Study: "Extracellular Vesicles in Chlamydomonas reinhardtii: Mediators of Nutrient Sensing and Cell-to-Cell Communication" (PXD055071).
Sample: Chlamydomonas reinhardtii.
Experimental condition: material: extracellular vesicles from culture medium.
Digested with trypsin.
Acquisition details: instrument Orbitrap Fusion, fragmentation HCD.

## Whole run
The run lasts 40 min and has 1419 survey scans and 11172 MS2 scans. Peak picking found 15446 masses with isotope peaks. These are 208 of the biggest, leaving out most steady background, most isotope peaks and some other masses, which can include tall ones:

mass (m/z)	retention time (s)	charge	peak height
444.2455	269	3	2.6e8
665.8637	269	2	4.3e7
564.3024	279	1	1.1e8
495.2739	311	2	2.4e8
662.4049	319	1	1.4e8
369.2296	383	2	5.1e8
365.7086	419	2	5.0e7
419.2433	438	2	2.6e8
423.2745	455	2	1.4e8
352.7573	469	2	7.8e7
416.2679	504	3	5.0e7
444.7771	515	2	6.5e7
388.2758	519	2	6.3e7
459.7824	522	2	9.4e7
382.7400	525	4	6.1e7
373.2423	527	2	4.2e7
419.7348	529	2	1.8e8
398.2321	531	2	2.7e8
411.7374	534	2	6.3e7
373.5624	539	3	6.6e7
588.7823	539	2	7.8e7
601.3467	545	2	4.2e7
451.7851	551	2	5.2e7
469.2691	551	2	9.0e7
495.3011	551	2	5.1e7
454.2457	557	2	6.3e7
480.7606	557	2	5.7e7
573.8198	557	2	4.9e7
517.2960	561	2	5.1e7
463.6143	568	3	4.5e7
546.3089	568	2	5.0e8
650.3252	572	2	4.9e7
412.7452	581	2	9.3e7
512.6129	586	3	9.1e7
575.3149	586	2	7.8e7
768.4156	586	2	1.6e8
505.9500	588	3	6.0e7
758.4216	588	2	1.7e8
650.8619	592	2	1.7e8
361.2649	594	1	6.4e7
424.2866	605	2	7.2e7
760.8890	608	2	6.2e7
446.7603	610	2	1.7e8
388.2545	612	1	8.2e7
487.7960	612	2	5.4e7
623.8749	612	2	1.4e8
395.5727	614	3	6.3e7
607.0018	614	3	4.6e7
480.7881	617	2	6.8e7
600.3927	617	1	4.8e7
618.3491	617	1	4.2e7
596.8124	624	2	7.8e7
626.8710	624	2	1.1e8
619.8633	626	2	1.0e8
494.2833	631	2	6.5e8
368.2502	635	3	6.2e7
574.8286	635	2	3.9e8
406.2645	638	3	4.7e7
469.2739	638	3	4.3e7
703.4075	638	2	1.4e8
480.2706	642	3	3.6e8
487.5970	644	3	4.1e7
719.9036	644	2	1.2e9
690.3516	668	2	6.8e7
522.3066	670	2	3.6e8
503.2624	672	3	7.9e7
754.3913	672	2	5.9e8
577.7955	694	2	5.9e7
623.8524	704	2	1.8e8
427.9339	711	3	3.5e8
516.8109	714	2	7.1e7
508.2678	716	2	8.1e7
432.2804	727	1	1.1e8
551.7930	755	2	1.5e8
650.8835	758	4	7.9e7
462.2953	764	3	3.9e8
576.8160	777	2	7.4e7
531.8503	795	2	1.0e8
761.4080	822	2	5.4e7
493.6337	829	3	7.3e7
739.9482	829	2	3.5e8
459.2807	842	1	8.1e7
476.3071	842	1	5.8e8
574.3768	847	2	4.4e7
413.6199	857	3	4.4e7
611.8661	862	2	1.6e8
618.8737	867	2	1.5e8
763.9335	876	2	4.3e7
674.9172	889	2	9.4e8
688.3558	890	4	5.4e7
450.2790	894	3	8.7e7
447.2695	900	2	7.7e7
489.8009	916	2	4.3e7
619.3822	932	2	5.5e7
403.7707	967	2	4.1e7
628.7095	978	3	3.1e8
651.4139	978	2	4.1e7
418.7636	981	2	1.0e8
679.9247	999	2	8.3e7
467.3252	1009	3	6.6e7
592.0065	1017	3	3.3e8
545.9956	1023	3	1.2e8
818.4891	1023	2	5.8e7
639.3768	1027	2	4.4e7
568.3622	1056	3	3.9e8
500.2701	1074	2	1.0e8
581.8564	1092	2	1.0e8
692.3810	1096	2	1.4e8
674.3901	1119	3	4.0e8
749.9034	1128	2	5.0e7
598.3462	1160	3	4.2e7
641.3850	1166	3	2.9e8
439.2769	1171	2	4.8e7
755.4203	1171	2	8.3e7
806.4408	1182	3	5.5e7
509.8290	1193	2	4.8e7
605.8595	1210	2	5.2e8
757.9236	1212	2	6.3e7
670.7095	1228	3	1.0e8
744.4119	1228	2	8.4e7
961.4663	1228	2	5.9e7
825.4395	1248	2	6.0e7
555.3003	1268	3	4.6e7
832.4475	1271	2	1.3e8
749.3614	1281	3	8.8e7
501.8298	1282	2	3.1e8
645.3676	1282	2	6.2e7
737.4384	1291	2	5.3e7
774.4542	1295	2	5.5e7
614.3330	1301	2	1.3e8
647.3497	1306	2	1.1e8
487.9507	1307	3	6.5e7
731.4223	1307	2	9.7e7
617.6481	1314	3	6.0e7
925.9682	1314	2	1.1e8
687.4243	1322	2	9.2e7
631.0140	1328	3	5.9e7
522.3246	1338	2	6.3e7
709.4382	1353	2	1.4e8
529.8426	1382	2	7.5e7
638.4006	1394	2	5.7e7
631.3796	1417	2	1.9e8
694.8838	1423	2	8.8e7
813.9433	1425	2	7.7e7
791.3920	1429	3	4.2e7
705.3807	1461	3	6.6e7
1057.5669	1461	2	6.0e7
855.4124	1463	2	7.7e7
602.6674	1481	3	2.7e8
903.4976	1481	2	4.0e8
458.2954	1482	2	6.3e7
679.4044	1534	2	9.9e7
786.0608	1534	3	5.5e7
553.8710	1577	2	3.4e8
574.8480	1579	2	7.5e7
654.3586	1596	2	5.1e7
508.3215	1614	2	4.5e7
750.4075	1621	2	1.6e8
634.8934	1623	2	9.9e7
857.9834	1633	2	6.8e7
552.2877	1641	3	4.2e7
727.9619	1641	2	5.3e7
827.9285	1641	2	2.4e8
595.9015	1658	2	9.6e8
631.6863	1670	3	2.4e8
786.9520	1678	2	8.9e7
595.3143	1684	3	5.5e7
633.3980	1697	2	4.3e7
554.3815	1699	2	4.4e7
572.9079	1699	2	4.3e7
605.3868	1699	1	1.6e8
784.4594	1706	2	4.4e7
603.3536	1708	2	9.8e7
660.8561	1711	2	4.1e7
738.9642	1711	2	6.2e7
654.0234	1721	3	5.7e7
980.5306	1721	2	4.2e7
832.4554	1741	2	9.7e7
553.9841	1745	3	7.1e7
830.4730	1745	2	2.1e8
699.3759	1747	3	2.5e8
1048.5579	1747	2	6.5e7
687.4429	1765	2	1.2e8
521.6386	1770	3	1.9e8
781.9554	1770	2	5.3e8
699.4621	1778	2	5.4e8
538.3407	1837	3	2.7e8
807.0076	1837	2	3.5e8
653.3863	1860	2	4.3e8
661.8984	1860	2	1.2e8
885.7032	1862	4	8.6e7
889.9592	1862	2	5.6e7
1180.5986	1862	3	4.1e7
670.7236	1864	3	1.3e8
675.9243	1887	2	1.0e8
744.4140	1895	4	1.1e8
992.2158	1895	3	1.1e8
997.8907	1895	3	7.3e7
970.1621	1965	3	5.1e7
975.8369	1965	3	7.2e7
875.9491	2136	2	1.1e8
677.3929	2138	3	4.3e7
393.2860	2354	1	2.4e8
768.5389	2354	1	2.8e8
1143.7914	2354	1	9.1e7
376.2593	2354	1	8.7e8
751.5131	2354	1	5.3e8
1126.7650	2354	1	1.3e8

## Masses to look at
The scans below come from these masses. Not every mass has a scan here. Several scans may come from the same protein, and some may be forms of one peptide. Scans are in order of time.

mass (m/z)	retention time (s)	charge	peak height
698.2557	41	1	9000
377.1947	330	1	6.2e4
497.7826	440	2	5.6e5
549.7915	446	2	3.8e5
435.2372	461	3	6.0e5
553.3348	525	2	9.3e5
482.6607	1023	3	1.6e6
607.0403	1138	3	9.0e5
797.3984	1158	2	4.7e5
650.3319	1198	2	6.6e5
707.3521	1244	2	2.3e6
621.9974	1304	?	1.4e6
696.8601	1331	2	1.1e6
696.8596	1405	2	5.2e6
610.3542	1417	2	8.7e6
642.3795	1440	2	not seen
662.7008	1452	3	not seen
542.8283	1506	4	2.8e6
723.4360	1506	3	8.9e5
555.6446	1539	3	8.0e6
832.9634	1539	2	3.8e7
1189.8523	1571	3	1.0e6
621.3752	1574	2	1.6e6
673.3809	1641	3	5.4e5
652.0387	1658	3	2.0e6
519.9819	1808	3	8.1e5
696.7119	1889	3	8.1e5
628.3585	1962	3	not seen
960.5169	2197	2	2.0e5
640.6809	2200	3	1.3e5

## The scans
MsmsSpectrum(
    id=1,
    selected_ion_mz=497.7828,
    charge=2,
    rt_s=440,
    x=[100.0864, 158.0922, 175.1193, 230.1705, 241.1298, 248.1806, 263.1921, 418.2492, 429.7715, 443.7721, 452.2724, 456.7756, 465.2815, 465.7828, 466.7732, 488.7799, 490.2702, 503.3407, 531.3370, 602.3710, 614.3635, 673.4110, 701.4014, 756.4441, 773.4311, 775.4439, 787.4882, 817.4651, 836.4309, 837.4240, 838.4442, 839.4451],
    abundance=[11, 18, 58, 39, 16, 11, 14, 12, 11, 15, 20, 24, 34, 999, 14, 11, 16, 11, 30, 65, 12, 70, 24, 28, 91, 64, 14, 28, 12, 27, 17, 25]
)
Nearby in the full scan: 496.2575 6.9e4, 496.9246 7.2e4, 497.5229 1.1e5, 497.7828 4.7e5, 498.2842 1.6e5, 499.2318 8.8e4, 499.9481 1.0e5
Assignment: [+229.1629]-STLAAM[+15.9949]R [high]
Source protein: 3-hydroxyisobutyryl-CoA hydrolase (CHLRE_06g278215v5, A8J8Y6)
Peak assignments: [(158.0922, "y1-17"), (175.1193, "y1"), (230.1705, "tag ion"), (418.2492, "b2"), (465.7828, "precursor-64^2+"), (488.7799, "precursor-18^2+"), (503.3407, "a3"), (531.3370, "b3"), (602.3710, "b4"), (614.3635, "y6-64"), (673.4110, "b5"), (756.4441, "b6-64")]

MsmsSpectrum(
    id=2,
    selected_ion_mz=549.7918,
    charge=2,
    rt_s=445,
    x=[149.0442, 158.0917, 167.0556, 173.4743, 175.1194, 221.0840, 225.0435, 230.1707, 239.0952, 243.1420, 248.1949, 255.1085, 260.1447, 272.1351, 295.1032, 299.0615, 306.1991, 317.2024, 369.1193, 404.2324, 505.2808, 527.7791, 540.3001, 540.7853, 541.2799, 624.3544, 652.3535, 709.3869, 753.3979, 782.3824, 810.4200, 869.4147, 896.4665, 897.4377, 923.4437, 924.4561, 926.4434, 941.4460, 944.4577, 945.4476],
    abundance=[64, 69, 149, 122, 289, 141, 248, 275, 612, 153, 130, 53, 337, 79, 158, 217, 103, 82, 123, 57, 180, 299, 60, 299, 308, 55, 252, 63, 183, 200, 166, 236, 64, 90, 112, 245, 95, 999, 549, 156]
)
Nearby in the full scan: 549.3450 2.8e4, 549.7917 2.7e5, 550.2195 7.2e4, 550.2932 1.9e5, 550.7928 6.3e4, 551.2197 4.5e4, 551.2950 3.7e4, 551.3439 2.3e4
Assignment: [+229.1629]-SSTFTGNR [very high]
Source protein: SRCR domain-containing protein (CHLRE_04g229550v5, A0A2K3DUX9)
Peak assignments: [(158.0917, "y1-17"), (175.1194, "y1"), (230.1707, "tag ion"), (272.1351, "y2-17"), (317.2024, "b1"), (404.2324, "b2"), (505.2808, "b3"), (540.7853, "precursor-18^2+"), (541.2799, "precursor-17^2+"), (624.3544, "a4"), (652.3535, "b4"), (753.3979, "b5"), (782.3824, "y7"), (810.4200, "b6"), (896.4665, "a7"), (924.4561, "b7")]

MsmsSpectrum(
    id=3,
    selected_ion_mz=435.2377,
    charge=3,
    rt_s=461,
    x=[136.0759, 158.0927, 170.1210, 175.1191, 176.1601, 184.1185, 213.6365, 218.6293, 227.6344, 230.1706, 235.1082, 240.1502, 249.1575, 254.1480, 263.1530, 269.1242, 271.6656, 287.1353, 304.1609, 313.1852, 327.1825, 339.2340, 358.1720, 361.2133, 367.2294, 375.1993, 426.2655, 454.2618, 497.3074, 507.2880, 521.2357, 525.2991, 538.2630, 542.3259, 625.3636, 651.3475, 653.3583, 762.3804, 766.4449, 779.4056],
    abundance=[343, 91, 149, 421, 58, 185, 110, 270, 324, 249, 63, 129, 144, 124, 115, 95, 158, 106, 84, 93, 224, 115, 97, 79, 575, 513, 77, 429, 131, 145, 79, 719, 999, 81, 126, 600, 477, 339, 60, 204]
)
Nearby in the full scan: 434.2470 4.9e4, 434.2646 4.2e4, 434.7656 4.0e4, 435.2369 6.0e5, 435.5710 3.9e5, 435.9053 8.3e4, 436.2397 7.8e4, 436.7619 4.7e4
Assignment: [+229.1629]-HSAQLYAER [very high]
Source protein: 2-oxoglutarate dehydrogenase, mitochondrial (CHLRE_12g537200v5, A0A2K3D581)
Peak assignments: [(136.0759, "immonium Y"), (158.0927, "y1-17"), (175.1191, "y1"), (184.1185, "b1^2+"), (218.6293, "b2-18^2+"), (227.6344, "b2^2+"), (230.1706, "tag ion"), (235.1082, "YA internal"), (254.1480, "b3-18^2+"), (263.1530, "b3^2+"), (287.1353, "y2-17"), (304.1609, "y2"), (313.1852, "AQL internal"), (327.1825, "b4^2+"), (339.2340, "a1"), (358.1720, "y3-17"), (367.2294, "b1"), (375.1993, "y3"), (426.2655, "a2"), (454.2618, "b2"), (497.3074, "a3"), (507.2880, "b3-18"), (521.2357, "y4-17"), (525.2991, "b3"), (538.2630, "y4"), (625.3636, "a4"), (651.3475, "y5"), (653.3583, "b4"), (762.3804, "y6-17"), (766.4449, "b5"), (779.4056, "y6")]

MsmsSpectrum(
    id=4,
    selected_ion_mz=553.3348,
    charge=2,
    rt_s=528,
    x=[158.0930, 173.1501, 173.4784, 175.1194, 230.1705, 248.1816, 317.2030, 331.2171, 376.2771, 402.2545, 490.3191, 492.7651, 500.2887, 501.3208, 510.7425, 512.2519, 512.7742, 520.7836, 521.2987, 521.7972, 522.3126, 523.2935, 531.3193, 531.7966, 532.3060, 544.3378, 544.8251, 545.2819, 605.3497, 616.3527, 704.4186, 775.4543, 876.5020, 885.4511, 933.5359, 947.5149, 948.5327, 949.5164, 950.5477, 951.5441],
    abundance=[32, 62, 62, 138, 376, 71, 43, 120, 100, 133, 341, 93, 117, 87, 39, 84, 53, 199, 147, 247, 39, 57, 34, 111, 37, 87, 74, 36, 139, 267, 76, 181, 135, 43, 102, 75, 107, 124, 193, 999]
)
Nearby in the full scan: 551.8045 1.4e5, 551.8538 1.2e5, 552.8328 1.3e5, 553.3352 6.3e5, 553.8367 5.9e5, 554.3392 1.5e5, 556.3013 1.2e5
Assignment: [+229.1629]-TAVDGGK[+229.1629] [very high]
Source protein: C2 domain-containing protein (CHLRE_02g110350v5, A0A2K3E2Y6)
Peak assignments: [(230.1705, "tag ion"), (331.2171, "b1"), (376.2771, "y1"), (402.2545, "b2"), (490.3191, "y3"), (501.3208, "b3"), (544.3378, "precursor-18^2+"), (544.8251, "precursor-17^2+"), (605.3497, "y4"), (616.3527, "b4"), (704.4186, "y5"), (775.4543, "y6")]

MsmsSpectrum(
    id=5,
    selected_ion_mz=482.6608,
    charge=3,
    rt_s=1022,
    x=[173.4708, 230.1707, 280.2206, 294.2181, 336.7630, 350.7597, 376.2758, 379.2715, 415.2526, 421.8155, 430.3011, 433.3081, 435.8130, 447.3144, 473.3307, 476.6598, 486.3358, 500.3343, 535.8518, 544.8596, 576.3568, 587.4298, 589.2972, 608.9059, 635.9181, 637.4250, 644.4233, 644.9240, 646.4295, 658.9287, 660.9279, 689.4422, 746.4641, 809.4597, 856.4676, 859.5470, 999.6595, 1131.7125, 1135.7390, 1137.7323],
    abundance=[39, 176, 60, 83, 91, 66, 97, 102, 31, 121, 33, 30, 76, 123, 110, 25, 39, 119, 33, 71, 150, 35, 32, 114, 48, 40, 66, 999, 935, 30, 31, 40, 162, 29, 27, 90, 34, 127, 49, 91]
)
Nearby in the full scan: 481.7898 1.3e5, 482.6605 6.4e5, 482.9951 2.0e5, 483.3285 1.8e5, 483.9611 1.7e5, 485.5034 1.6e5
Assignment: [+229.1629]-K[+229.1629]IGIEAK[+229.1629] [very high]
Source protein: Uncharacterized protein (CHLRE_12g504200v5, A8IJQ4)
Peak assignments: [(230.1707, "tag ion"), (294.2181, "b1^2+"), (350.7597, "b2^2+"), (376.2758, "y1"), (379.2715, "b3^2+"), (435.8130, "b4^2+"), (447.3144, "y2"), (476.6598, "precursor-18^3+"), (500.3343, "b5^2+"), (535.8518, "b6^2+"), (576.3568, "y3"), (587.4298, "b1"), (689.4422, "y4"), (746.4641, "y5"), (859.5470, "y6"), (999.6595, "b5")]

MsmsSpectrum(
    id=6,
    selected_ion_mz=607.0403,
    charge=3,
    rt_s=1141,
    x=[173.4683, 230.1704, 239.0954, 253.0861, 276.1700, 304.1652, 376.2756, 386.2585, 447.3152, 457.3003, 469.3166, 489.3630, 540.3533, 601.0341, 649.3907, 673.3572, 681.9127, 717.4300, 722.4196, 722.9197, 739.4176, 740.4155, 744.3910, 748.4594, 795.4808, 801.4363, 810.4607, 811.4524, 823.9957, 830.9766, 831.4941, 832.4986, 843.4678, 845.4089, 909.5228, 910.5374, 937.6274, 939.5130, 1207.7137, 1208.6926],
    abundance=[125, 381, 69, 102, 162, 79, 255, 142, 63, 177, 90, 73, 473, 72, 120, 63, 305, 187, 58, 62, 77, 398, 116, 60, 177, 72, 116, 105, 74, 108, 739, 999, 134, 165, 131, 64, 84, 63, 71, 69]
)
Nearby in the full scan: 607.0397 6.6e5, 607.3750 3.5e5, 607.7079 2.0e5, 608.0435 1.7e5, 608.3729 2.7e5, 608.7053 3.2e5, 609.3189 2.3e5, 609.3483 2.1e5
Assignment: [+229.1629]-GVAPADAAGFK[+229.1629]K[+229.1629] [very high]
Source protein: EndoU domain-containing protein (CHLRE_14g631900v5, A8IUR4)
Peak assignments: [(230.1704, "tag ion"), (376.2756, "y1"), (386.2585, "b2"), (457.3003, "b3"), (469.3166, "y4^2+"), (540.3533, "y6^2+"), (601.0341, "precursor-18^3+"), (681.9127, "y9^2+"), (717.4300, "y10^2+"), (722.4196, "b11^2+"), (722.9197, "b11^2+ 13C"), (740.4155, "b6"), (811.4524, "b7"), (937.6274, "y4"), (939.5130, "b9")]

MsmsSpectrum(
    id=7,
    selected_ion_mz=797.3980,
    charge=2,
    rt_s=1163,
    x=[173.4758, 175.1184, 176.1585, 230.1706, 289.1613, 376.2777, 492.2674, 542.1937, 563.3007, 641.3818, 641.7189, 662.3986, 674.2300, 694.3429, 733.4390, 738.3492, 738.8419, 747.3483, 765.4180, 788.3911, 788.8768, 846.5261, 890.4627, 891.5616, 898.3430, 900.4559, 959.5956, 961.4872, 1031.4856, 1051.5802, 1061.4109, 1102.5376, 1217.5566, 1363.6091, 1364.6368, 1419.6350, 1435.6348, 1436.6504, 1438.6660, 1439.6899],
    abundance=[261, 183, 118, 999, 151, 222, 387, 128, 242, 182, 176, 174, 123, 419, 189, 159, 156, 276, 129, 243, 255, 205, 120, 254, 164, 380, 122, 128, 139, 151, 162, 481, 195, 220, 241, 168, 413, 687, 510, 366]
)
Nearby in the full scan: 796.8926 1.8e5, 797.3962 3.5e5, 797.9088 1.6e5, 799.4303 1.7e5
Assignment: [+229.1629]-FDAMPVAQSENR [very high]
Source protein: 26S proteasome non-ATPase regulatory subunit 2 homolog (CHLRE_16g676197v5, A0A2K3CVU3)
Peak assignments: [(175.1184, "y1"), (230.1706, "tag ion"), (289.1613, "y2"), (492.2674, "b2"), (563.3007, "b3"), (694.3429, "b4"), (788.3911, "precursor-18^2+"), (788.8768, "precursor-17^2+"), (890.4627, "b6"), (900.4559, "y8"), (1031.4856, "y9"), (1102.5376, "y10"), (1217.5566, "y11")]

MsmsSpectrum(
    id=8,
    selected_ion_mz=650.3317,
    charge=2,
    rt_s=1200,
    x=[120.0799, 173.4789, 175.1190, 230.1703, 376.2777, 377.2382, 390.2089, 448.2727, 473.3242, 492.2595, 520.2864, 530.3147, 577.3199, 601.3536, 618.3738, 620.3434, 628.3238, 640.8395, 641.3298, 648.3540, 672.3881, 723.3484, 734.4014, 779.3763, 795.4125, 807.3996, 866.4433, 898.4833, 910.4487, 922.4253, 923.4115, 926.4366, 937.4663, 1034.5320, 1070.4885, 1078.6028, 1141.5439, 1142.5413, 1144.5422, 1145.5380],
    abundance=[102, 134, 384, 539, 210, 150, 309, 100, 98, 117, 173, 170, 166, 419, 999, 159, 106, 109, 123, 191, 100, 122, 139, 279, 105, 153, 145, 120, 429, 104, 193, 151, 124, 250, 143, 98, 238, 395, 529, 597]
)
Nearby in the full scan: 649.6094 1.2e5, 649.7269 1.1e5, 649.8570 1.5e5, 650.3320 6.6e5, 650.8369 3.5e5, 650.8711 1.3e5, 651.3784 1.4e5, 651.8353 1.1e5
Assignment: [+229.1629]-FAEAFDTNR [very high]
Source protein: Pherophorin domain-containing protein (CHLRE_03g1611501v5, A0A2K3DWF0)
Peak assignments: [(120.0799, "immonium F"), (175.1190, "y1"), (230.1703, "tag ion"), (377.2382, "b1"), (390.2089, "y3"), (448.2727, "b2"), (577.3199, "b3"), (641.3298, "precursor-18^2+"), (648.3540, "b4"), (723.3484, "y6"), (795.4125, "b5"), (910.4487, "b6"), (923.4115, "y8")]

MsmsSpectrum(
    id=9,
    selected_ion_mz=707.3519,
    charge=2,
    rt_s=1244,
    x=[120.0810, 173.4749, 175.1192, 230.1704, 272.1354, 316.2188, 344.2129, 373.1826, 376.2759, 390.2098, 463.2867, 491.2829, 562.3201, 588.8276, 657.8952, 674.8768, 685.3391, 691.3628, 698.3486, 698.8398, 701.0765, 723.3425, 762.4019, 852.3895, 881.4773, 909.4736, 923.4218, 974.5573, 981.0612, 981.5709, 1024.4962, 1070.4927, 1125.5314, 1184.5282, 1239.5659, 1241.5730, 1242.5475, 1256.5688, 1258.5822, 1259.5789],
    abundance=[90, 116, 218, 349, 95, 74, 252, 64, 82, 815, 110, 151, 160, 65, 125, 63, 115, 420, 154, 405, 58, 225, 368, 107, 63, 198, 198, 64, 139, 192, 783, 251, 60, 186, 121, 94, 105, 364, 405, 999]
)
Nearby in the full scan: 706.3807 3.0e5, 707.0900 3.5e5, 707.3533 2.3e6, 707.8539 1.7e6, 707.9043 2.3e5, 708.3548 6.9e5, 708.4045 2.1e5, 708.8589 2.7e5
Against scan 8, the neutral mass is about 114.04 Da heavier. Recurring here: scan 8's y1, y3, y6 and y8. Moved by the same mass: scan 8's b1 to 491.2829 (b2 here), b2 to 562.3201 (b3 here), b3 to 691.3628 (b4 here), b4 to 762.4019 (b5 here), b5 to 909.4736 (b6 here).
Assignment: [+229.1629]-NFAEAFDTNR [very high]
Source protein: Pherophorin domain-containing protein (CHLRE_03g1611501v5, A0A2K3DWF0)
Peak assignments: [(120.0810, "immonium F"), (175.1192, "y1"), (230.1704, "tag ion"), (272.1354, "y2-17"), (316.2188, "a1"), (344.2129, "b1"), (373.1826, "y3-17"), (390.2098, "y3"), (463.2867, "a2"), (491.2829, "b2"), (562.3201, "b3"), (691.3628, "b4"), (698.3486, "precursor-18^2+"), (698.8398, "precursor-17^2+"), (723.3425, "y6"), (762.4019, "b5"), (852.3895, "y7"), (881.4773, "a6"), (909.4736, "b6"), (923.4218, "y8"), (1024.4962, "b7"), (1070.4927, "y9")]

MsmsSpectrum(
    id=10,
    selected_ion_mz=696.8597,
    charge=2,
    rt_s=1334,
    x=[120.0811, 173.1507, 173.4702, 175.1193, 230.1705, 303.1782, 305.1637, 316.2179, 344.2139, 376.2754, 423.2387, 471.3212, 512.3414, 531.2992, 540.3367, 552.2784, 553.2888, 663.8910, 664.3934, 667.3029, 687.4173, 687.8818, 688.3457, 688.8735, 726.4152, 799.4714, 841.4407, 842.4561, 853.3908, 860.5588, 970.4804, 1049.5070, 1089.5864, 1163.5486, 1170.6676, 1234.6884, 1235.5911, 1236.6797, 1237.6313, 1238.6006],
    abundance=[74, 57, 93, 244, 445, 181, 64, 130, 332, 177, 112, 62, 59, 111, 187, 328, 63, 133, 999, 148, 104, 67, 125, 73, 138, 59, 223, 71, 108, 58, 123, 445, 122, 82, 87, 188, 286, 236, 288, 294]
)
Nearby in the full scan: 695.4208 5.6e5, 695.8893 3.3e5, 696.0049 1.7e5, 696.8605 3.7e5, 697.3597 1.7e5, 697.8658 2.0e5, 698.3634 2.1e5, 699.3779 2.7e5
Assignment: [+229.1629]-NPVWN[+0.9840]ETFR [very high]
Source protein: C2 domain-containing protein (CHLRE_02g110350v5, A0A2K3E2Y6)
Peak assignments: [(120.0811, "immonium F"), (175.1193, "y1"), (230.1705, "tag ion"), (305.1637, "y2-17"), (316.2179, "a1"), (344.2139, "b1"), (423.2387, "y3"), (512.3414, "a3"), (540.3367, "b3"), (552.2784, "y4"), (667.3029, "y5"), (688.3457, "precursor-17^2+"), (726.4152, "b4"), (841.4407, "b5"), (853.3908, "y6"), (970.4804, "b6"), (1049.5070, "y8")]

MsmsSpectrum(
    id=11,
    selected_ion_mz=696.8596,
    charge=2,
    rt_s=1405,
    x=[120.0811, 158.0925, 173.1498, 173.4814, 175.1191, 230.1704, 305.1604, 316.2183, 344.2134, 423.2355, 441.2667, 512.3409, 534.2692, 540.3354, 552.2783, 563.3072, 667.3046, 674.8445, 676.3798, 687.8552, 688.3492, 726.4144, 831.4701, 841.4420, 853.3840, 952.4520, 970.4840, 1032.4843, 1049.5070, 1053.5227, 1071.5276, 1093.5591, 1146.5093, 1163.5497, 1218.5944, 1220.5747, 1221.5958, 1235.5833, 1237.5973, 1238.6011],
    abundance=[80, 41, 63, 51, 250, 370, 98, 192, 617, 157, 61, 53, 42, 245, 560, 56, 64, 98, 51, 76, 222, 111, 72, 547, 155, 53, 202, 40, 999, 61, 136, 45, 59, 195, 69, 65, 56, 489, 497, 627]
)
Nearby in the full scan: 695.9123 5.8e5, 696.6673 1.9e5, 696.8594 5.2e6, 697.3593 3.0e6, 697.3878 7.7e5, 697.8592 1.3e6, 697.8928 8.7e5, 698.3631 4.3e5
The same precursor as scan 10. Recurring here: that scan's b5, b6, y1, y3, y4, y5, y6 and y8.
Assignment: [+229.1629]-NPVWN[+0.9840]ETFR [very high]
Source protein: C2 domain-containing protein (CHLRE_02g110350v5, A0A2K3E2Y6)
Peak assignments: [(120.0811, "immonium F"), (158.0925, "y1-17"), (175.1191, "y1"), (230.1704, "tag ion"), (305.1604, "y2-17"), (316.2183, "a1"), (344.2134, "b1"), (423.2355, "y3"), (441.2667, "b2"), (512.3409, "a3"), (534.2692, "y4-18"), (540.3354, "b3"), (552.2783, "y4"), (667.3046, "y5"), (687.8552, "precursor-18^2+"), (688.3492, "precursor-17^2+"), (726.4144, "b4"), (841.4420, "b5"), (853.3840, "y6"), (952.4520, "y7"), (970.4840, "b6"), (1032.4843, "y8-17"), (1049.5070, "y8"), (1053.5227, "b7-18"), (1071.5276, "b7"), (1218.5944, "b8")]

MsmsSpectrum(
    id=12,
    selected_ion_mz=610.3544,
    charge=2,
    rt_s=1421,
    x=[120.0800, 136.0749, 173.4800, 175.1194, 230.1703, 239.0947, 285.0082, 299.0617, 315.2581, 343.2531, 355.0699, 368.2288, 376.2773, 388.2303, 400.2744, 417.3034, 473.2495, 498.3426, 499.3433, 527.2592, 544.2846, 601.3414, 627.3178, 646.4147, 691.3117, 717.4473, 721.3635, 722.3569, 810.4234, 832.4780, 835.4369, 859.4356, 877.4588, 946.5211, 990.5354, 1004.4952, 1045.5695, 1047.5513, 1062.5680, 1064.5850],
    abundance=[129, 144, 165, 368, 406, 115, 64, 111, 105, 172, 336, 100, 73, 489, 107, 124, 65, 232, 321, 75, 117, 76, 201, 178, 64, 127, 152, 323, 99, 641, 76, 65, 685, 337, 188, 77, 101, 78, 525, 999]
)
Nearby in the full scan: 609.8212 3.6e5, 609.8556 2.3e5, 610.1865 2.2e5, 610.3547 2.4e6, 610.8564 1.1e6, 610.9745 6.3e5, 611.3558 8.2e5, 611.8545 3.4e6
Assignment: [+229.1629]-LGVFADNVR [very high]
Source protein: Granulins domain-containing protein (CHLRE_05g247851v5, A8I5R9)
Peak assignments: [(120.0800, "immonium F"), (175.1194, "y1"), (230.1703, "tag ion"), (315.2581, "a1"), (343.2531, "b1"), (388.2303, "y3"), (400.2744, "b2"), (499.3433, "b3"), (601.3414, "precursor-18^2+"), (646.4147, "b4"), (717.4473, "b5"), (721.3635, "y6"), (832.4780, "b6"), (859.4356, "y8-18"), (877.4588, "y8"), (946.5211, "b7")]

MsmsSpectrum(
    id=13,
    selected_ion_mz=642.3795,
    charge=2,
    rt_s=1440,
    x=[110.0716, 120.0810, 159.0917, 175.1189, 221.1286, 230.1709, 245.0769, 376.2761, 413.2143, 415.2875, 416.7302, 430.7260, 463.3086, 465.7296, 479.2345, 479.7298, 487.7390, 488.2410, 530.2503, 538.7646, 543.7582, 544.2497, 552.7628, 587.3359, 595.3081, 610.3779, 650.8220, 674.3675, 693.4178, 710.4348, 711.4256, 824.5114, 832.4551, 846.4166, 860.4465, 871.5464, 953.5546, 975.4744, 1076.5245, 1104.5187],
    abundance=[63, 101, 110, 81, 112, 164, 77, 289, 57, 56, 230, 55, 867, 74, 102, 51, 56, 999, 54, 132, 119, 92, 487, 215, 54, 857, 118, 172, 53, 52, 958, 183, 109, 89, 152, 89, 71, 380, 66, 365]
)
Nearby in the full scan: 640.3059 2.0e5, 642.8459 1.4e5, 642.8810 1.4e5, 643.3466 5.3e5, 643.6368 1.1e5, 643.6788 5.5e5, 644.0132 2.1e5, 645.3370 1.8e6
Assignment: unassigned

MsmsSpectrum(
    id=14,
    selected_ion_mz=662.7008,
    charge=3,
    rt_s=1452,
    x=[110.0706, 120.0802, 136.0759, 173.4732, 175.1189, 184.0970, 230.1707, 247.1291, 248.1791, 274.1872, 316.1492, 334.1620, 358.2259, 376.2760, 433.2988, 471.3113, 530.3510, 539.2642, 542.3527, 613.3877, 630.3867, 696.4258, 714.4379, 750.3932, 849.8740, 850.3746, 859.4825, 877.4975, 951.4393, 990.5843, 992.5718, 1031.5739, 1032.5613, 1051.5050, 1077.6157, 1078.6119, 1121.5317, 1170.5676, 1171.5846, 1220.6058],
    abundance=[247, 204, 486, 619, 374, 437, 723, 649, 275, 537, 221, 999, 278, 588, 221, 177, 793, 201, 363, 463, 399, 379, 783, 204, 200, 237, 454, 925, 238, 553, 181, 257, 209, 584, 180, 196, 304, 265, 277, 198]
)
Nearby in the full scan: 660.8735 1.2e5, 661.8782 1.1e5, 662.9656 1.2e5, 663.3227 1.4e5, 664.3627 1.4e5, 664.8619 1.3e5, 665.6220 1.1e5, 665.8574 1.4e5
Assignment: [+229.1629]-GAPDYW[+31.9898]VAVVHPGK[+229.1629] [high]
Source protein: Large ribosomal subunit protein uL16c (rpl16, P05726)
Peak assignments: [(110.0706, "immonium H"), (136.0759, "immonium Y"), (230.1707, "tag ion"), (358.2259, "b2"), (376.2760, "y1"), (433.2988, "y2"), (530.3510, "y3"), (951.4393, "b6"), (1121.5317, "b8"), (1220.6058, "b9")]

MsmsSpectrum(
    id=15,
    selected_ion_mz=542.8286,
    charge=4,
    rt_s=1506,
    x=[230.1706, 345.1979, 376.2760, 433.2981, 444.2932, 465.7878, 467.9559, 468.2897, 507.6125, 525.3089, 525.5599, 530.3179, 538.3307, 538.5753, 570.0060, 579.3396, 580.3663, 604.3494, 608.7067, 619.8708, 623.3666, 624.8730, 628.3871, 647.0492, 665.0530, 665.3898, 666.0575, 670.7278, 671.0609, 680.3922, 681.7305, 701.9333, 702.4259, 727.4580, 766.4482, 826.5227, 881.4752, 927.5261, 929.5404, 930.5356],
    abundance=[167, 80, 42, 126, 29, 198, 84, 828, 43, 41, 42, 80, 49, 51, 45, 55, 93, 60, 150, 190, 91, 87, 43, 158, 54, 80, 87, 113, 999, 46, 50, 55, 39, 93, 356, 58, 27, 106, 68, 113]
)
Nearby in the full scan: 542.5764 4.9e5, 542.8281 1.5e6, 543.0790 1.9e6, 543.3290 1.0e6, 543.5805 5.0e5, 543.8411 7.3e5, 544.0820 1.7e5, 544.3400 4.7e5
Assignment: [+229.1629]-DLK[+229.1629]DK[+229.1629]DWFGK[+229.1629] [very high]
Source protein: C2 domain-containing protein (CHLRE_02g110350v5, A0A2K3E2Y6)
Peak assignments: [(230.1706, "tag ion"), (345.1979, "b1"), (376.2760, "y1"), (433.2981, "y2"), (465.7878, "b4^2+"), (468.2897, "b6^3+"), (530.3179, "b7^3+"), (538.3307, "precursor-18^4+"), (538.5753, "precursor-17^4+"), (579.3396, "b8^3+"), (580.3663, "y3"), (608.7067, "y9^3+"), (619.8708, "y6^2+"), (701.9333, "b6^2+"), (766.4482, "y4"), (881.4752, "y5")]

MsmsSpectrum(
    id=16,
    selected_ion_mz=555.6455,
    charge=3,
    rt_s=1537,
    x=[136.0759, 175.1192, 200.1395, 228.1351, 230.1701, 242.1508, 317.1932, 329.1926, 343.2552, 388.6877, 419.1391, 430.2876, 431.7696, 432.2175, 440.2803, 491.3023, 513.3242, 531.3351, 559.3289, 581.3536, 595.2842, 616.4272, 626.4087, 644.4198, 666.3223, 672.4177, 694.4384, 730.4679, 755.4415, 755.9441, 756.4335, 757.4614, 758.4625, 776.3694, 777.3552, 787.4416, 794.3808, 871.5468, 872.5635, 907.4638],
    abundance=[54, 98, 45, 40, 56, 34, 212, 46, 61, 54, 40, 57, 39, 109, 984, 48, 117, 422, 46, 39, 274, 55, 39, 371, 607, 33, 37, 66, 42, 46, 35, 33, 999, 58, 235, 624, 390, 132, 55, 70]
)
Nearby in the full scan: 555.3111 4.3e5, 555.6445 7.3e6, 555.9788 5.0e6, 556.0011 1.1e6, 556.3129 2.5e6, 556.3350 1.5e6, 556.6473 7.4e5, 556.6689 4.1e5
Assignment: [+229.1629]-LSTLNIQAYDAAR [very high]
Source protein: Fe-assimilating protein 1 (h43, Q9LD42)
Peak assignments: [(136.0759, "immonium Y"), (175.1192, "y1"), (200.1395, "LN-28 internal"), (228.1351, "LN internal"), (230.1701, "tag ion"), (242.1508, "IQ internal"), (317.1932, "y3"), (343.2552, "b1"), (388.6877, "y7-18^2+"), (430.2876, "b2"), (432.2175, "y4"), (513.3242, "b3-18"), (531.3351, "b3"), (595.2842, "y5"), (616.4272, "a4"), (626.4087, "b4-18"), (644.4198, "b4"), (666.3223, "y6"), (730.4679, "a5"), (758.4625, "b5"), (776.3694, "y7-18"), (777.3552, "y7-17"), (794.3808, "y7"), (871.5468, "b6"), (907.4638, "y8")]

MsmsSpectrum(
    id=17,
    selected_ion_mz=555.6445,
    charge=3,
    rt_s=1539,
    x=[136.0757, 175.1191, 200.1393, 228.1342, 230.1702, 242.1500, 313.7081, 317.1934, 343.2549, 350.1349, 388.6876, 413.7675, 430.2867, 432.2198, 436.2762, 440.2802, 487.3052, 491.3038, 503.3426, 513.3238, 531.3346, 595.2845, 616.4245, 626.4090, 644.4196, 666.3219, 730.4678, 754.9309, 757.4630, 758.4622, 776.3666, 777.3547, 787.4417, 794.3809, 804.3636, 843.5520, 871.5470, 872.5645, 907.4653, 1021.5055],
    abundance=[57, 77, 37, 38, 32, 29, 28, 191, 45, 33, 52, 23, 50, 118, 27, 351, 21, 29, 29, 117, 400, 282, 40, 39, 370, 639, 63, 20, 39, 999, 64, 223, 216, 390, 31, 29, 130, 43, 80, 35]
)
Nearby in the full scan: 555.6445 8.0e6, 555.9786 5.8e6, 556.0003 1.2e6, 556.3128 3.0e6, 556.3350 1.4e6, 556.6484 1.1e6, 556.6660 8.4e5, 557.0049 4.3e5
The same precursor as scan 16 and at about the same time. Shared peaks include that scan's b6, y1, y3, y4, y5, y6, y7 and y8.
Assignment: [+229.1629]-LSTLNIQAYDAAR [very high]
Source protein: Fe-assimilating protein 1 (h43, Q9LD42)
Peak assignments: [(136.0757, "immonium Y"), (175.1191, "y1"), (200.1393, "LN-28 internal"), (228.1342, "LN internal"), (230.1702, "tag ion"), (242.1500, "IQ internal"), (317.1934, "y3"), (343.2549, "b1"), (350.1349, "AYD internal"), (388.6876, "y7-18^2+"), (430.2867, "b2"), (432.2198, "y4"), (503.3426, "a3"), (513.3238, "b3-18"), (531.3346, "b3"), (595.2845, "y5"), (616.4245, "a4"), (626.4090, "b4-18"), (644.4196, "b4"), (666.3219, "y6"), (730.4678, "a5"), (758.4622, "b5"), (776.3666, "y7-18"), (777.3547, "y7-17"), (794.3809, "y7"), (843.5520, "a6"), (871.5470, "b6"), (907.4653, "y8"), (1021.5055, "y9")]

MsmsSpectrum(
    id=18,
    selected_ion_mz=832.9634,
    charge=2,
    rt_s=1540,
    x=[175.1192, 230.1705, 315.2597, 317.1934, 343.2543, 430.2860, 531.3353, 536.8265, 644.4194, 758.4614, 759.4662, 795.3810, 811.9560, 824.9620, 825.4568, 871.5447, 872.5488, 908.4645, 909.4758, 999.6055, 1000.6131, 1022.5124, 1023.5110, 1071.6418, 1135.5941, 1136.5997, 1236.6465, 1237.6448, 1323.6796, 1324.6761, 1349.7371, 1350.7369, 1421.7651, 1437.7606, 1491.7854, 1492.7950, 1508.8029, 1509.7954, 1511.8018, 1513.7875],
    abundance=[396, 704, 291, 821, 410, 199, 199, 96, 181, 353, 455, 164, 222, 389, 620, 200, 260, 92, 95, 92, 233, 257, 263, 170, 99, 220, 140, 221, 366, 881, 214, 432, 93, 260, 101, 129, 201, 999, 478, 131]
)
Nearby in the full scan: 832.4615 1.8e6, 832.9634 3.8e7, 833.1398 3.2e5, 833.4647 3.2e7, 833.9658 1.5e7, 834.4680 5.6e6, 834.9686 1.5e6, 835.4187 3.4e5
Same neutral mass as scan 17, in a different charge state and at about the same time. Recurring here: that scan's b1, b2, b3, b4, b5, b6, y1 and y3.
Assignment: [+229.1629]-LSTLNIQAYDAAR [very high]
Source protein: Fe-assimilating protein 1 (h43, Q9LD42)
Peak assignments: [(175.1192, "y1"), (230.1705, "tag ion"), (315.2597, "a1"), (317.1934, "y3"), (343.2543, "b1"), (430.2860, "b2"), (531.3353, "b3"), (644.4194, "b4"), (758.4614, "b5"), (871.5447, "b6"), (999.6055, "b7")]

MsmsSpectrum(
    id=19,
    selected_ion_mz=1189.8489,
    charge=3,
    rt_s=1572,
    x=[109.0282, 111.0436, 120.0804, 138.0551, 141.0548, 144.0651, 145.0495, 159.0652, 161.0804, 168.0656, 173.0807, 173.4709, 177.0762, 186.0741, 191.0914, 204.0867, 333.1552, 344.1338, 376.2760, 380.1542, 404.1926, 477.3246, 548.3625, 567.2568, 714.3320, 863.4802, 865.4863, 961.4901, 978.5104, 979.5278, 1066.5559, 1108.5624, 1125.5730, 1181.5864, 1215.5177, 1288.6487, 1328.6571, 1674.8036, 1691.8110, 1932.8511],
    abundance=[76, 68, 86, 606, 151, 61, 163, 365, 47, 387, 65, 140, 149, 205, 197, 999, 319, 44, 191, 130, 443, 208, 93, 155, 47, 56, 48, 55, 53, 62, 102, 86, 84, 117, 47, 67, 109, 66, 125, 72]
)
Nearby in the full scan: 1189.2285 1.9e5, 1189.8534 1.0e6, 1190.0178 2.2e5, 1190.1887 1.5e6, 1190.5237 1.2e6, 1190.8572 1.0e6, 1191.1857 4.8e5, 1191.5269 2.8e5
Assignment: no reliable match

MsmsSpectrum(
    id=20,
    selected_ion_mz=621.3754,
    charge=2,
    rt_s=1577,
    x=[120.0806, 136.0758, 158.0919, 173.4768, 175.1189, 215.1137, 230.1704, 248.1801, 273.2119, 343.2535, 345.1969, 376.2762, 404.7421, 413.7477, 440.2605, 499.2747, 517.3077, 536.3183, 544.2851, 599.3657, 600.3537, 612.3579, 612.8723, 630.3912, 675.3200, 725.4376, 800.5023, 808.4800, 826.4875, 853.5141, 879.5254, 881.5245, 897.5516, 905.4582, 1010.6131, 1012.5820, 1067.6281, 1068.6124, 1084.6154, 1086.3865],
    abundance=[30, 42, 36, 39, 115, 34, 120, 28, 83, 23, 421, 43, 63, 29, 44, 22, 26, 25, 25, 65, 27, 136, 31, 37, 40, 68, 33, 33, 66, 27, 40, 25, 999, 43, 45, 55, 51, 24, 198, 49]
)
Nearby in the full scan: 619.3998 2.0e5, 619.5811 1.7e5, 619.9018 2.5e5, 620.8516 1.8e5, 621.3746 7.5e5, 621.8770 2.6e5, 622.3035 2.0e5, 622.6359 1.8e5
Assignment: [+229.1629]-DPGLLTALGR [very high]
Source protein: Uncharacterized protein (CHLRE_19g751197v5, A0A2K3CNG0)
Peak assignments: [(158.0919, "y1-17"), (175.1189, "y1"), (215.1137, "y2-17"), (230.1704, "tag ion"), (345.1969, "b1"), (499.2747, "b3"), (517.3077, "y5"), (612.3579, "b4"), (612.8723, "precursor-17^2+"), (630.3912, "y6"), (725.4376, "b5"), (800.5023, "y8"), (808.4800, "b6-18"), (826.4875, "b6"), (879.5254, "b7-18"), (897.5516, "y9"), (1010.6131, "b8"), (1067.6281, "b9")]

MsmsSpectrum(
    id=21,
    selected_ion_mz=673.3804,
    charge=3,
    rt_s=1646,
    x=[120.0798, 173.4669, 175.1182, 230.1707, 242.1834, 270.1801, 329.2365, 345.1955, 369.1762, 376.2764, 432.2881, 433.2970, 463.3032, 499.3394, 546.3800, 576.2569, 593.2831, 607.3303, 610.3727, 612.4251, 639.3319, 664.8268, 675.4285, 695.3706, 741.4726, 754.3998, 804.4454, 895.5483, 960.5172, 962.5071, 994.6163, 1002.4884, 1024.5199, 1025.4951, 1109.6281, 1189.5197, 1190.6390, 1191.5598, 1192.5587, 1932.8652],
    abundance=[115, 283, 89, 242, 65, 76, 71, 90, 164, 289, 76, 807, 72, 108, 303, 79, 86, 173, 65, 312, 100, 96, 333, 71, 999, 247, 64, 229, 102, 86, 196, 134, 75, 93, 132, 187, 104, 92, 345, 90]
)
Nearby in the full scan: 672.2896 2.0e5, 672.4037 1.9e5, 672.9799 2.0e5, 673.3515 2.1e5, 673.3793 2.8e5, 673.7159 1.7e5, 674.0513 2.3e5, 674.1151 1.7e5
Assignment: [+229.1629]-VLGIEPGVDSM[+15.9949]EIGK[+229.1629] [very high]
Source protein: Uncharacterized protein (CHLRE_03g171100v5, A0A2K3DX26)
Peak assignments: [(230.1707, "tag ion"), (329.2365, "b1"), (369.1762, "PGVD internal"), (376.2764, "y1"), (433.2970, "y2"), (499.3394, "b3"), (546.3800, "y3"), (607.3303, "y10-64^2+"), (612.4251, "b4"), (639.3319, "y10^2+"), (675.4285, "y4"), (741.4726, "b5"), (804.4454, "y5-18"), (895.5483, "b7"), (960.5172, "y7-64"), (994.6163, "b8"), (1024.5199, "y7"), (1109.6281, "b9")]

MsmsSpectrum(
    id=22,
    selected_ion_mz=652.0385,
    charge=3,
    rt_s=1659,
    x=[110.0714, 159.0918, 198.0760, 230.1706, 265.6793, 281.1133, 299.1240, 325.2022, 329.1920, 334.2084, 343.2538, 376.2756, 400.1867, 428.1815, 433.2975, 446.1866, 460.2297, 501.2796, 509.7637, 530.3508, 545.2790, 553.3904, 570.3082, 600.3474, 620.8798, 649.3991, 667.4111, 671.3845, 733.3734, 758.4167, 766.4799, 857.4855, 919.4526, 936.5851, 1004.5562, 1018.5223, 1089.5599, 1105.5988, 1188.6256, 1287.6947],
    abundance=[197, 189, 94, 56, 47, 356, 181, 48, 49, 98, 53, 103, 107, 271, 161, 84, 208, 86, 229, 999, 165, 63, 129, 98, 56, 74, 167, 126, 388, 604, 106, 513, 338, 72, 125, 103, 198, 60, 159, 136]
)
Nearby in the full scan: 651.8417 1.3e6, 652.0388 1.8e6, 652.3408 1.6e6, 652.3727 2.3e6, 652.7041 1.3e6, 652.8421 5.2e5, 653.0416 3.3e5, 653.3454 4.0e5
Against scan 14, the neutral mass is about 31.99 Da lighter. The peaks in common include that scan's y1, y2 and y3. Shifted by that mass: that scan's b6 to 919.4526, b8 to 1089.5599, b9 to 1188.6256.
Assignment: [+229.1629]-GAPDYWVAVVHPGK[+229.1629] [very high]
Source protein: Large ribosomal subunit protein uL16c (rpl16, P05726)
Peak assignments: [(110.0714, "immonium H"), (159.0918, "immonium W"), (230.1706, "tag ion"), (265.6793, "y3^2+"), (334.2084, "y4^2+"), (376.2756, "y1"), (433.2975, "y2"), (530.3508, "y3"), (570.3082, "b4"), (649.3991, "y4-18"), (667.4111, "y4"), (733.3734, "b5"), (766.4799, "y5"), (919.4526, "b6"), (936.5851, "y7"), (1018.5223, "b7"), (1089.5599, "b8"), (1188.6256, "b9"), (1287.6947, "b10")]

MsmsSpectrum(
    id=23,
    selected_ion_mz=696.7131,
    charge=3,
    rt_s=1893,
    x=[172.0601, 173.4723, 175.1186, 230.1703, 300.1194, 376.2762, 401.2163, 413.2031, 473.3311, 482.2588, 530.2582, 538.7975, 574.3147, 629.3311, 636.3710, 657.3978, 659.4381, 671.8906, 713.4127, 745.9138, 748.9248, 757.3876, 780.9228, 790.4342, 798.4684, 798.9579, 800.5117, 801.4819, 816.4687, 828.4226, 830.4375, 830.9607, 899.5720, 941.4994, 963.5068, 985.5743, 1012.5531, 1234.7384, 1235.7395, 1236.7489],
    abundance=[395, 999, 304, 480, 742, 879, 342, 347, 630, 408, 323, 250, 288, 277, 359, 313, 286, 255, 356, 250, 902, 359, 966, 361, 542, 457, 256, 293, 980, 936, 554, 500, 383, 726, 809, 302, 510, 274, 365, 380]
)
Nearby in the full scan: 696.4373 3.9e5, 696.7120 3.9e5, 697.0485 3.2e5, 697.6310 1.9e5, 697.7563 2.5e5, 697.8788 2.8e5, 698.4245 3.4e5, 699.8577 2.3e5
Assignment: [+229.1629]-LLSSADM[+15.9949]LALAQVEPER [very high]
Source protein: Granulins domain-containing protein (CHLRE_05g247851v5, A8I5R9)
Peak assignments: [(175.1186, "y1"), (230.1703, "tag ion"), (401.2163, "y3"), (530.2582, "y4"), (629.3311, "y5"), (757.3876, "y6"), (816.4687, "b6"), (828.4226, "y7"), (941.4994, "y8"), (963.5068, "b7"), (1012.5531, "y9")]

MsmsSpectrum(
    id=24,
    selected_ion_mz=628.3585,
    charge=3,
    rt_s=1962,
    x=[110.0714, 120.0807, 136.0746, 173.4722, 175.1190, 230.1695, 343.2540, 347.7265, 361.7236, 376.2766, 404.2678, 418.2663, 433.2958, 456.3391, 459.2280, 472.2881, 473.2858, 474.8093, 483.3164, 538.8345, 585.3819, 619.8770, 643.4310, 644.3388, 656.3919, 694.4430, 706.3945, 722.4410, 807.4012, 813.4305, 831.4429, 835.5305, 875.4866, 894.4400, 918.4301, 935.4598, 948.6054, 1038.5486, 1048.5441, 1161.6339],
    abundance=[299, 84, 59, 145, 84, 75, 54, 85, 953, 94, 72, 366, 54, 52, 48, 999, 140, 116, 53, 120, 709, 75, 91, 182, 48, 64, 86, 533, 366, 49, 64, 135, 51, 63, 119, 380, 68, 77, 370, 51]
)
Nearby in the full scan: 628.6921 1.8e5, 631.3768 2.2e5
Assignment: [+229.1629]-LLEHLLQYGDPTVR [very high]
Source protein: 26S proteasome non-ATPase regulatory subunit 2 homolog (CHLRE_16g676197v5, A0A2K3CVU3)
Peak assignments: [(110.0714, "immonium H"), (136.0746, "immonium Y"), (175.1190, "y1"), (230.1695, "tag ion"), (343.2540, "b1"), (361.7236, "b4^2+"), (418.2663, "b5^2+"), (456.3391, "b2"), (459.2280, "y8-18^2+"), (472.2881, "y4"), (474.8093, "b6^2+"), (538.8345, "b7^2+"), (585.3819, "b3"), (644.3388, "y6"), (694.4430, "a4"), (706.3945, "b10^2+"), (722.4410, "b4"), (807.4012, "y7"), (835.5305, "b5"), (918.4301, "y8-17"), (935.4598, "y8"), (948.6054, "b6"), (1048.5441, "y9"), (1161.6339, "y10")]

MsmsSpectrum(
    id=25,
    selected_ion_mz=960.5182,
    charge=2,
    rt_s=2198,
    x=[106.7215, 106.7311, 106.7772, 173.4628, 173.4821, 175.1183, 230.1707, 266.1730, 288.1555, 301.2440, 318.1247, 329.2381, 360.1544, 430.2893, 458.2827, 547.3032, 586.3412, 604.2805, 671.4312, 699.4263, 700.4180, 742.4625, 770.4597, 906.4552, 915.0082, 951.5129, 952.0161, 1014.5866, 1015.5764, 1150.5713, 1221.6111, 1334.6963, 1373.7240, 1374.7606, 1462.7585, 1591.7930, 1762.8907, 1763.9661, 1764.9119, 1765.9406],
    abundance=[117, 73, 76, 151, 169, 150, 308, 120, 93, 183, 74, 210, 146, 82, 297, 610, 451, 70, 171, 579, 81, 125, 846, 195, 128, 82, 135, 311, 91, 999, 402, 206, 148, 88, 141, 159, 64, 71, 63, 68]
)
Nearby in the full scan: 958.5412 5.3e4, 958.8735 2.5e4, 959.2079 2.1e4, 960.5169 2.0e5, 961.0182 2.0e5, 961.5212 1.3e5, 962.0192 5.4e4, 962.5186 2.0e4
Assignment: [+229.1629]-VEQLAPFPFDLVC[+57.0215]R [very high]
Source protein: 2-oxoglutarate dehydrogenase, mitochondrial (CHLRE_12g537200v5, A0A2K3D581)
Peak assignments: [(175.1183, "y1"), (230.1707, "tag ion"), (301.2440, "a1"), (318.1247, "y2-17"), (329.2381, "b1"), (360.1544, "PFD internal"), (430.2893, "a2"), (458.2827, "b2"), (547.3032, "y4"), (586.3412, "b3"), (604.2805, "PFPFD internal"), (671.4312, "a4"), (699.4263, "b4"), (742.4625, "a5"), (770.4597, "b5"), (906.4552, "y7"), (951.5129, "precursor-18^2+"), (952.0161, "precursor-17^2+"), (1014.5866, "b7"), (1150.5713, "y9"), (1221.6111, "y10"), (1334.6963, "y11"), (1373.7240, "b10"), (1462.7585, "y12"), (1591.7930, "y13")]

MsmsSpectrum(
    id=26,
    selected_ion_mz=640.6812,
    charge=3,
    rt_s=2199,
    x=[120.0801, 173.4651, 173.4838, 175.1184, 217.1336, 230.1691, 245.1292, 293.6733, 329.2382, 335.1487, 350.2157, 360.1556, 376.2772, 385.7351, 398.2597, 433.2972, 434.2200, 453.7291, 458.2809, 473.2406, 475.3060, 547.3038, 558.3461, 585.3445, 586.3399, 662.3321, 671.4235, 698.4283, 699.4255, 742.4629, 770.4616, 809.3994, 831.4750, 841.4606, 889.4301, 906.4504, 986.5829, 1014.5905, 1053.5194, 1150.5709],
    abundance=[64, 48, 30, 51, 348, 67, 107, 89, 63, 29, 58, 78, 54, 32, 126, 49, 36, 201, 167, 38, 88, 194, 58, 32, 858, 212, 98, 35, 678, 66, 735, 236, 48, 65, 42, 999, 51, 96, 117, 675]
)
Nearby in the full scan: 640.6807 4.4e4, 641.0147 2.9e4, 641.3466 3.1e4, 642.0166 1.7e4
The same neutral mass as scan 25, in a different charge state and at about the same time. The peaks in common include that scan's b3, b4, b5, b7, y1, y4, y7 and y9.
Assignment: [+229.1629]-VEQLAPFPFDLVC[+57.0215]R [very high]
Source protein: 2-oxoglutarate dehydrogenase, mitochondrial (CHLRE_12g537200v5, A0A2K3D581)
Peak assignments: [(120.0801, "immonium F"), (175.1184, "y1"), (217.1336, "PF-28 internal"), (230.1691, "tag ion"), (245.1292, "PF internal"), (329.2382, "b1"), (335.1487, "y2"), (360.1556, "PFD internal"), (434.2200, "y3"), (453.7291, "y7^2+"), (458.2809, "b2"), (473.2406, "PFDL internal"), (547.3038, "y4"), (558.3461, "a3"), (586.3399, "b3"), (662.3321, "y5"), (699.4255, "b4"), (742.4629, "a5"), (770.4616, "b5"), (809.3994, "y6"), (889.4301, "y7-17"), (906.4504, "y7"), (986.5829, "a7"), (1014.5905, "b7"), (1053.5194, "y8"), (1150.5709, "y9")]

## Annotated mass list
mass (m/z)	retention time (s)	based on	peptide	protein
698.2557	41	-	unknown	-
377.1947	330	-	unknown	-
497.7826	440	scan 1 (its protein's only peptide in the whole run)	[+229.1629]-STLAAM[+15.9949]R	3-hydroxyisobutyryl-CoA hydrolase (A8J8Y6) (rests on one peptide)
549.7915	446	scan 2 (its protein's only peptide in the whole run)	[+229.1629]-SSTFTGNR	SRCR domain-containing protein (A0A2K3DUX9) (rests on one peptide)
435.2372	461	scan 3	[+229.1629]-HSAQLYAER	2-oxoglutarate dehydrogenase, mitochondrial (A0A2K3D581)
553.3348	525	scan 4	[+229.1629]-TAVDGGK[+229.1629]	C2 domain-containing protein (A0A2K3E2Y6)
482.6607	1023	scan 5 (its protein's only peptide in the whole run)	[+229.1629]-K[+229.1629]IGIEAK[+229.1629]	Uncharacterized protein (A8IJQ4) (rests on one peptide)
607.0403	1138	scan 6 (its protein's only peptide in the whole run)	[+229.1629]-GVAPADAAGFK[+229.1629]K[+229.1629]	EndoU domain-containing protein (A8IUR4) (rests on one peptide)
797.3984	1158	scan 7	[+229.1629]-FDAMPVAQSENR	26S proteasome non-ATPase regulatory subunit 2 homolog (A0A2K3CVU3)
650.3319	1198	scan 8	[+229.1629]-FAEAFDTNR	Pherophorin domain-containing protein (A0A2K3DWF0)
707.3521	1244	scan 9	[+229.1629]-NFAEAFDTNR	Pherophorin domain-containing protein (A0A2K3DWF0)
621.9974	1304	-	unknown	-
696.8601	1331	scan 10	[+229.1629]-NPVWN[+0.9840]ETFR	C2 domain-containing protein (A0A2K3E2Y6)
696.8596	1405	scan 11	[+229.1629]-NPVWN[+0.9840]ETFR	C2 domain-containing protein (A0A2K3E2Y6)
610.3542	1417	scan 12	[+229.1629]-LGVFADNVR	Granulins domain-containing protein (A8I5R9)
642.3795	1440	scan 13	unknown	-
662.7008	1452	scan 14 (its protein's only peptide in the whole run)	[+229.1629]-GAPDYW[+31.9898]VAVVHPGK[+229.1629]	rpl16 (rests on one peptide)
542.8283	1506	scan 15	[+229.1629]-DLK[+229.1629]DK[+229.1629]DWFGK[+229.1629]	C2 domain-containing protein (A0A2K3E2Y6)
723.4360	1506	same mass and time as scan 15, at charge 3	[+229.1629]-DLK[+229.1629]DK[+229.1629]DWFGK[+229.1629]	C2 domain-containing protein (A0A2K3E2Y6)
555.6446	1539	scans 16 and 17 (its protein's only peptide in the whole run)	[+229.1629]-LSTLNIQAYDAAR	h43 (rests on one peptide)
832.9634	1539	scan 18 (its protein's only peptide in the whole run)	[+229.1629]-LSTLNIQAYDAAR	h43 (rests on one peptide)
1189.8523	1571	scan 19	unknown	-
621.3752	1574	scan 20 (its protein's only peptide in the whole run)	[+229.1629]-DPGLLTALGR	Uncharacterized protein (A0A2K3CNG0) (rests on one peptide)
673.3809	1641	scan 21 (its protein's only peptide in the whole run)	[+229.1629]-VLGIEPGVDSM[+15.9949]EIGK[+229.1629]	Uncharacterized protein (A0A2K3DX26) (rests on one peptide)
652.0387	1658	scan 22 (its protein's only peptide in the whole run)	[+229.1629]-GAPDYWVAVVHPGK[+229.1629]	rpl16 (rests on one peptide)
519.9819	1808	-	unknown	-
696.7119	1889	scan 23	[+229.1629]-LLSSADM[+15.9949]LALAQVEPER	Granulins domain-containing protein (A8I5R9)
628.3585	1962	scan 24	[+229.1629]-LLEHLLQYGDPTVR	26S proteasome non-ATPase regulatory subunit 2 homolog (A0A2K3CVU3)
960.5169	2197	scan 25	[+229.1629]-VEQLAPFPFDLVC[+57.0215]R	2-oxoglutarate dehydrogenase, mitochondrial (A0A2K3D581)
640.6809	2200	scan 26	[+229.1629]-VEQLAPFPFDLVC[+57.0215]R	2-oxoglutarate dehydrogenase, mitochondrial (A0A2K3D581)

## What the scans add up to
- Scans 3, 25 and 26: 2 peptides of 2-oxoglutarate dehydrogenase, mitochondrial (CHLRE_12g537200v5, A0A2K3D581). These scans cover residues 532-540 and 945-958 of its 1042 residues.
- Scans 4, 10, 11 and 15: 3 peptides of C2 domain-containing protein (CHLRE_02g110350v5, A0A2K3E2Y6). These scans cover residues 17-26 and 44-59 of its 278 residues.
- Scans 7 and 24: 2 peptides of 26S proteasome non-ATPase regulatory subunit 2 homolog (CHLRE_16g676197v5, A0A2K3CVU3). These scans cover residues 96-107 and 661-674 of its 900 residues.
- Scans 8 and 9: 2 peptides of Pherophorin domain-containing protein (CHLRE_03g1611501v5, A0A2K3DWF0). These scans cover residues 186-195 of its 196 residues.
- Scans 12 and 23: 2 peptides of Granulins domain-containing protein (CHLRE_05g247851v5, A8I5R9). These scans cover residues 22-38 and 62-70 of its 498 residues.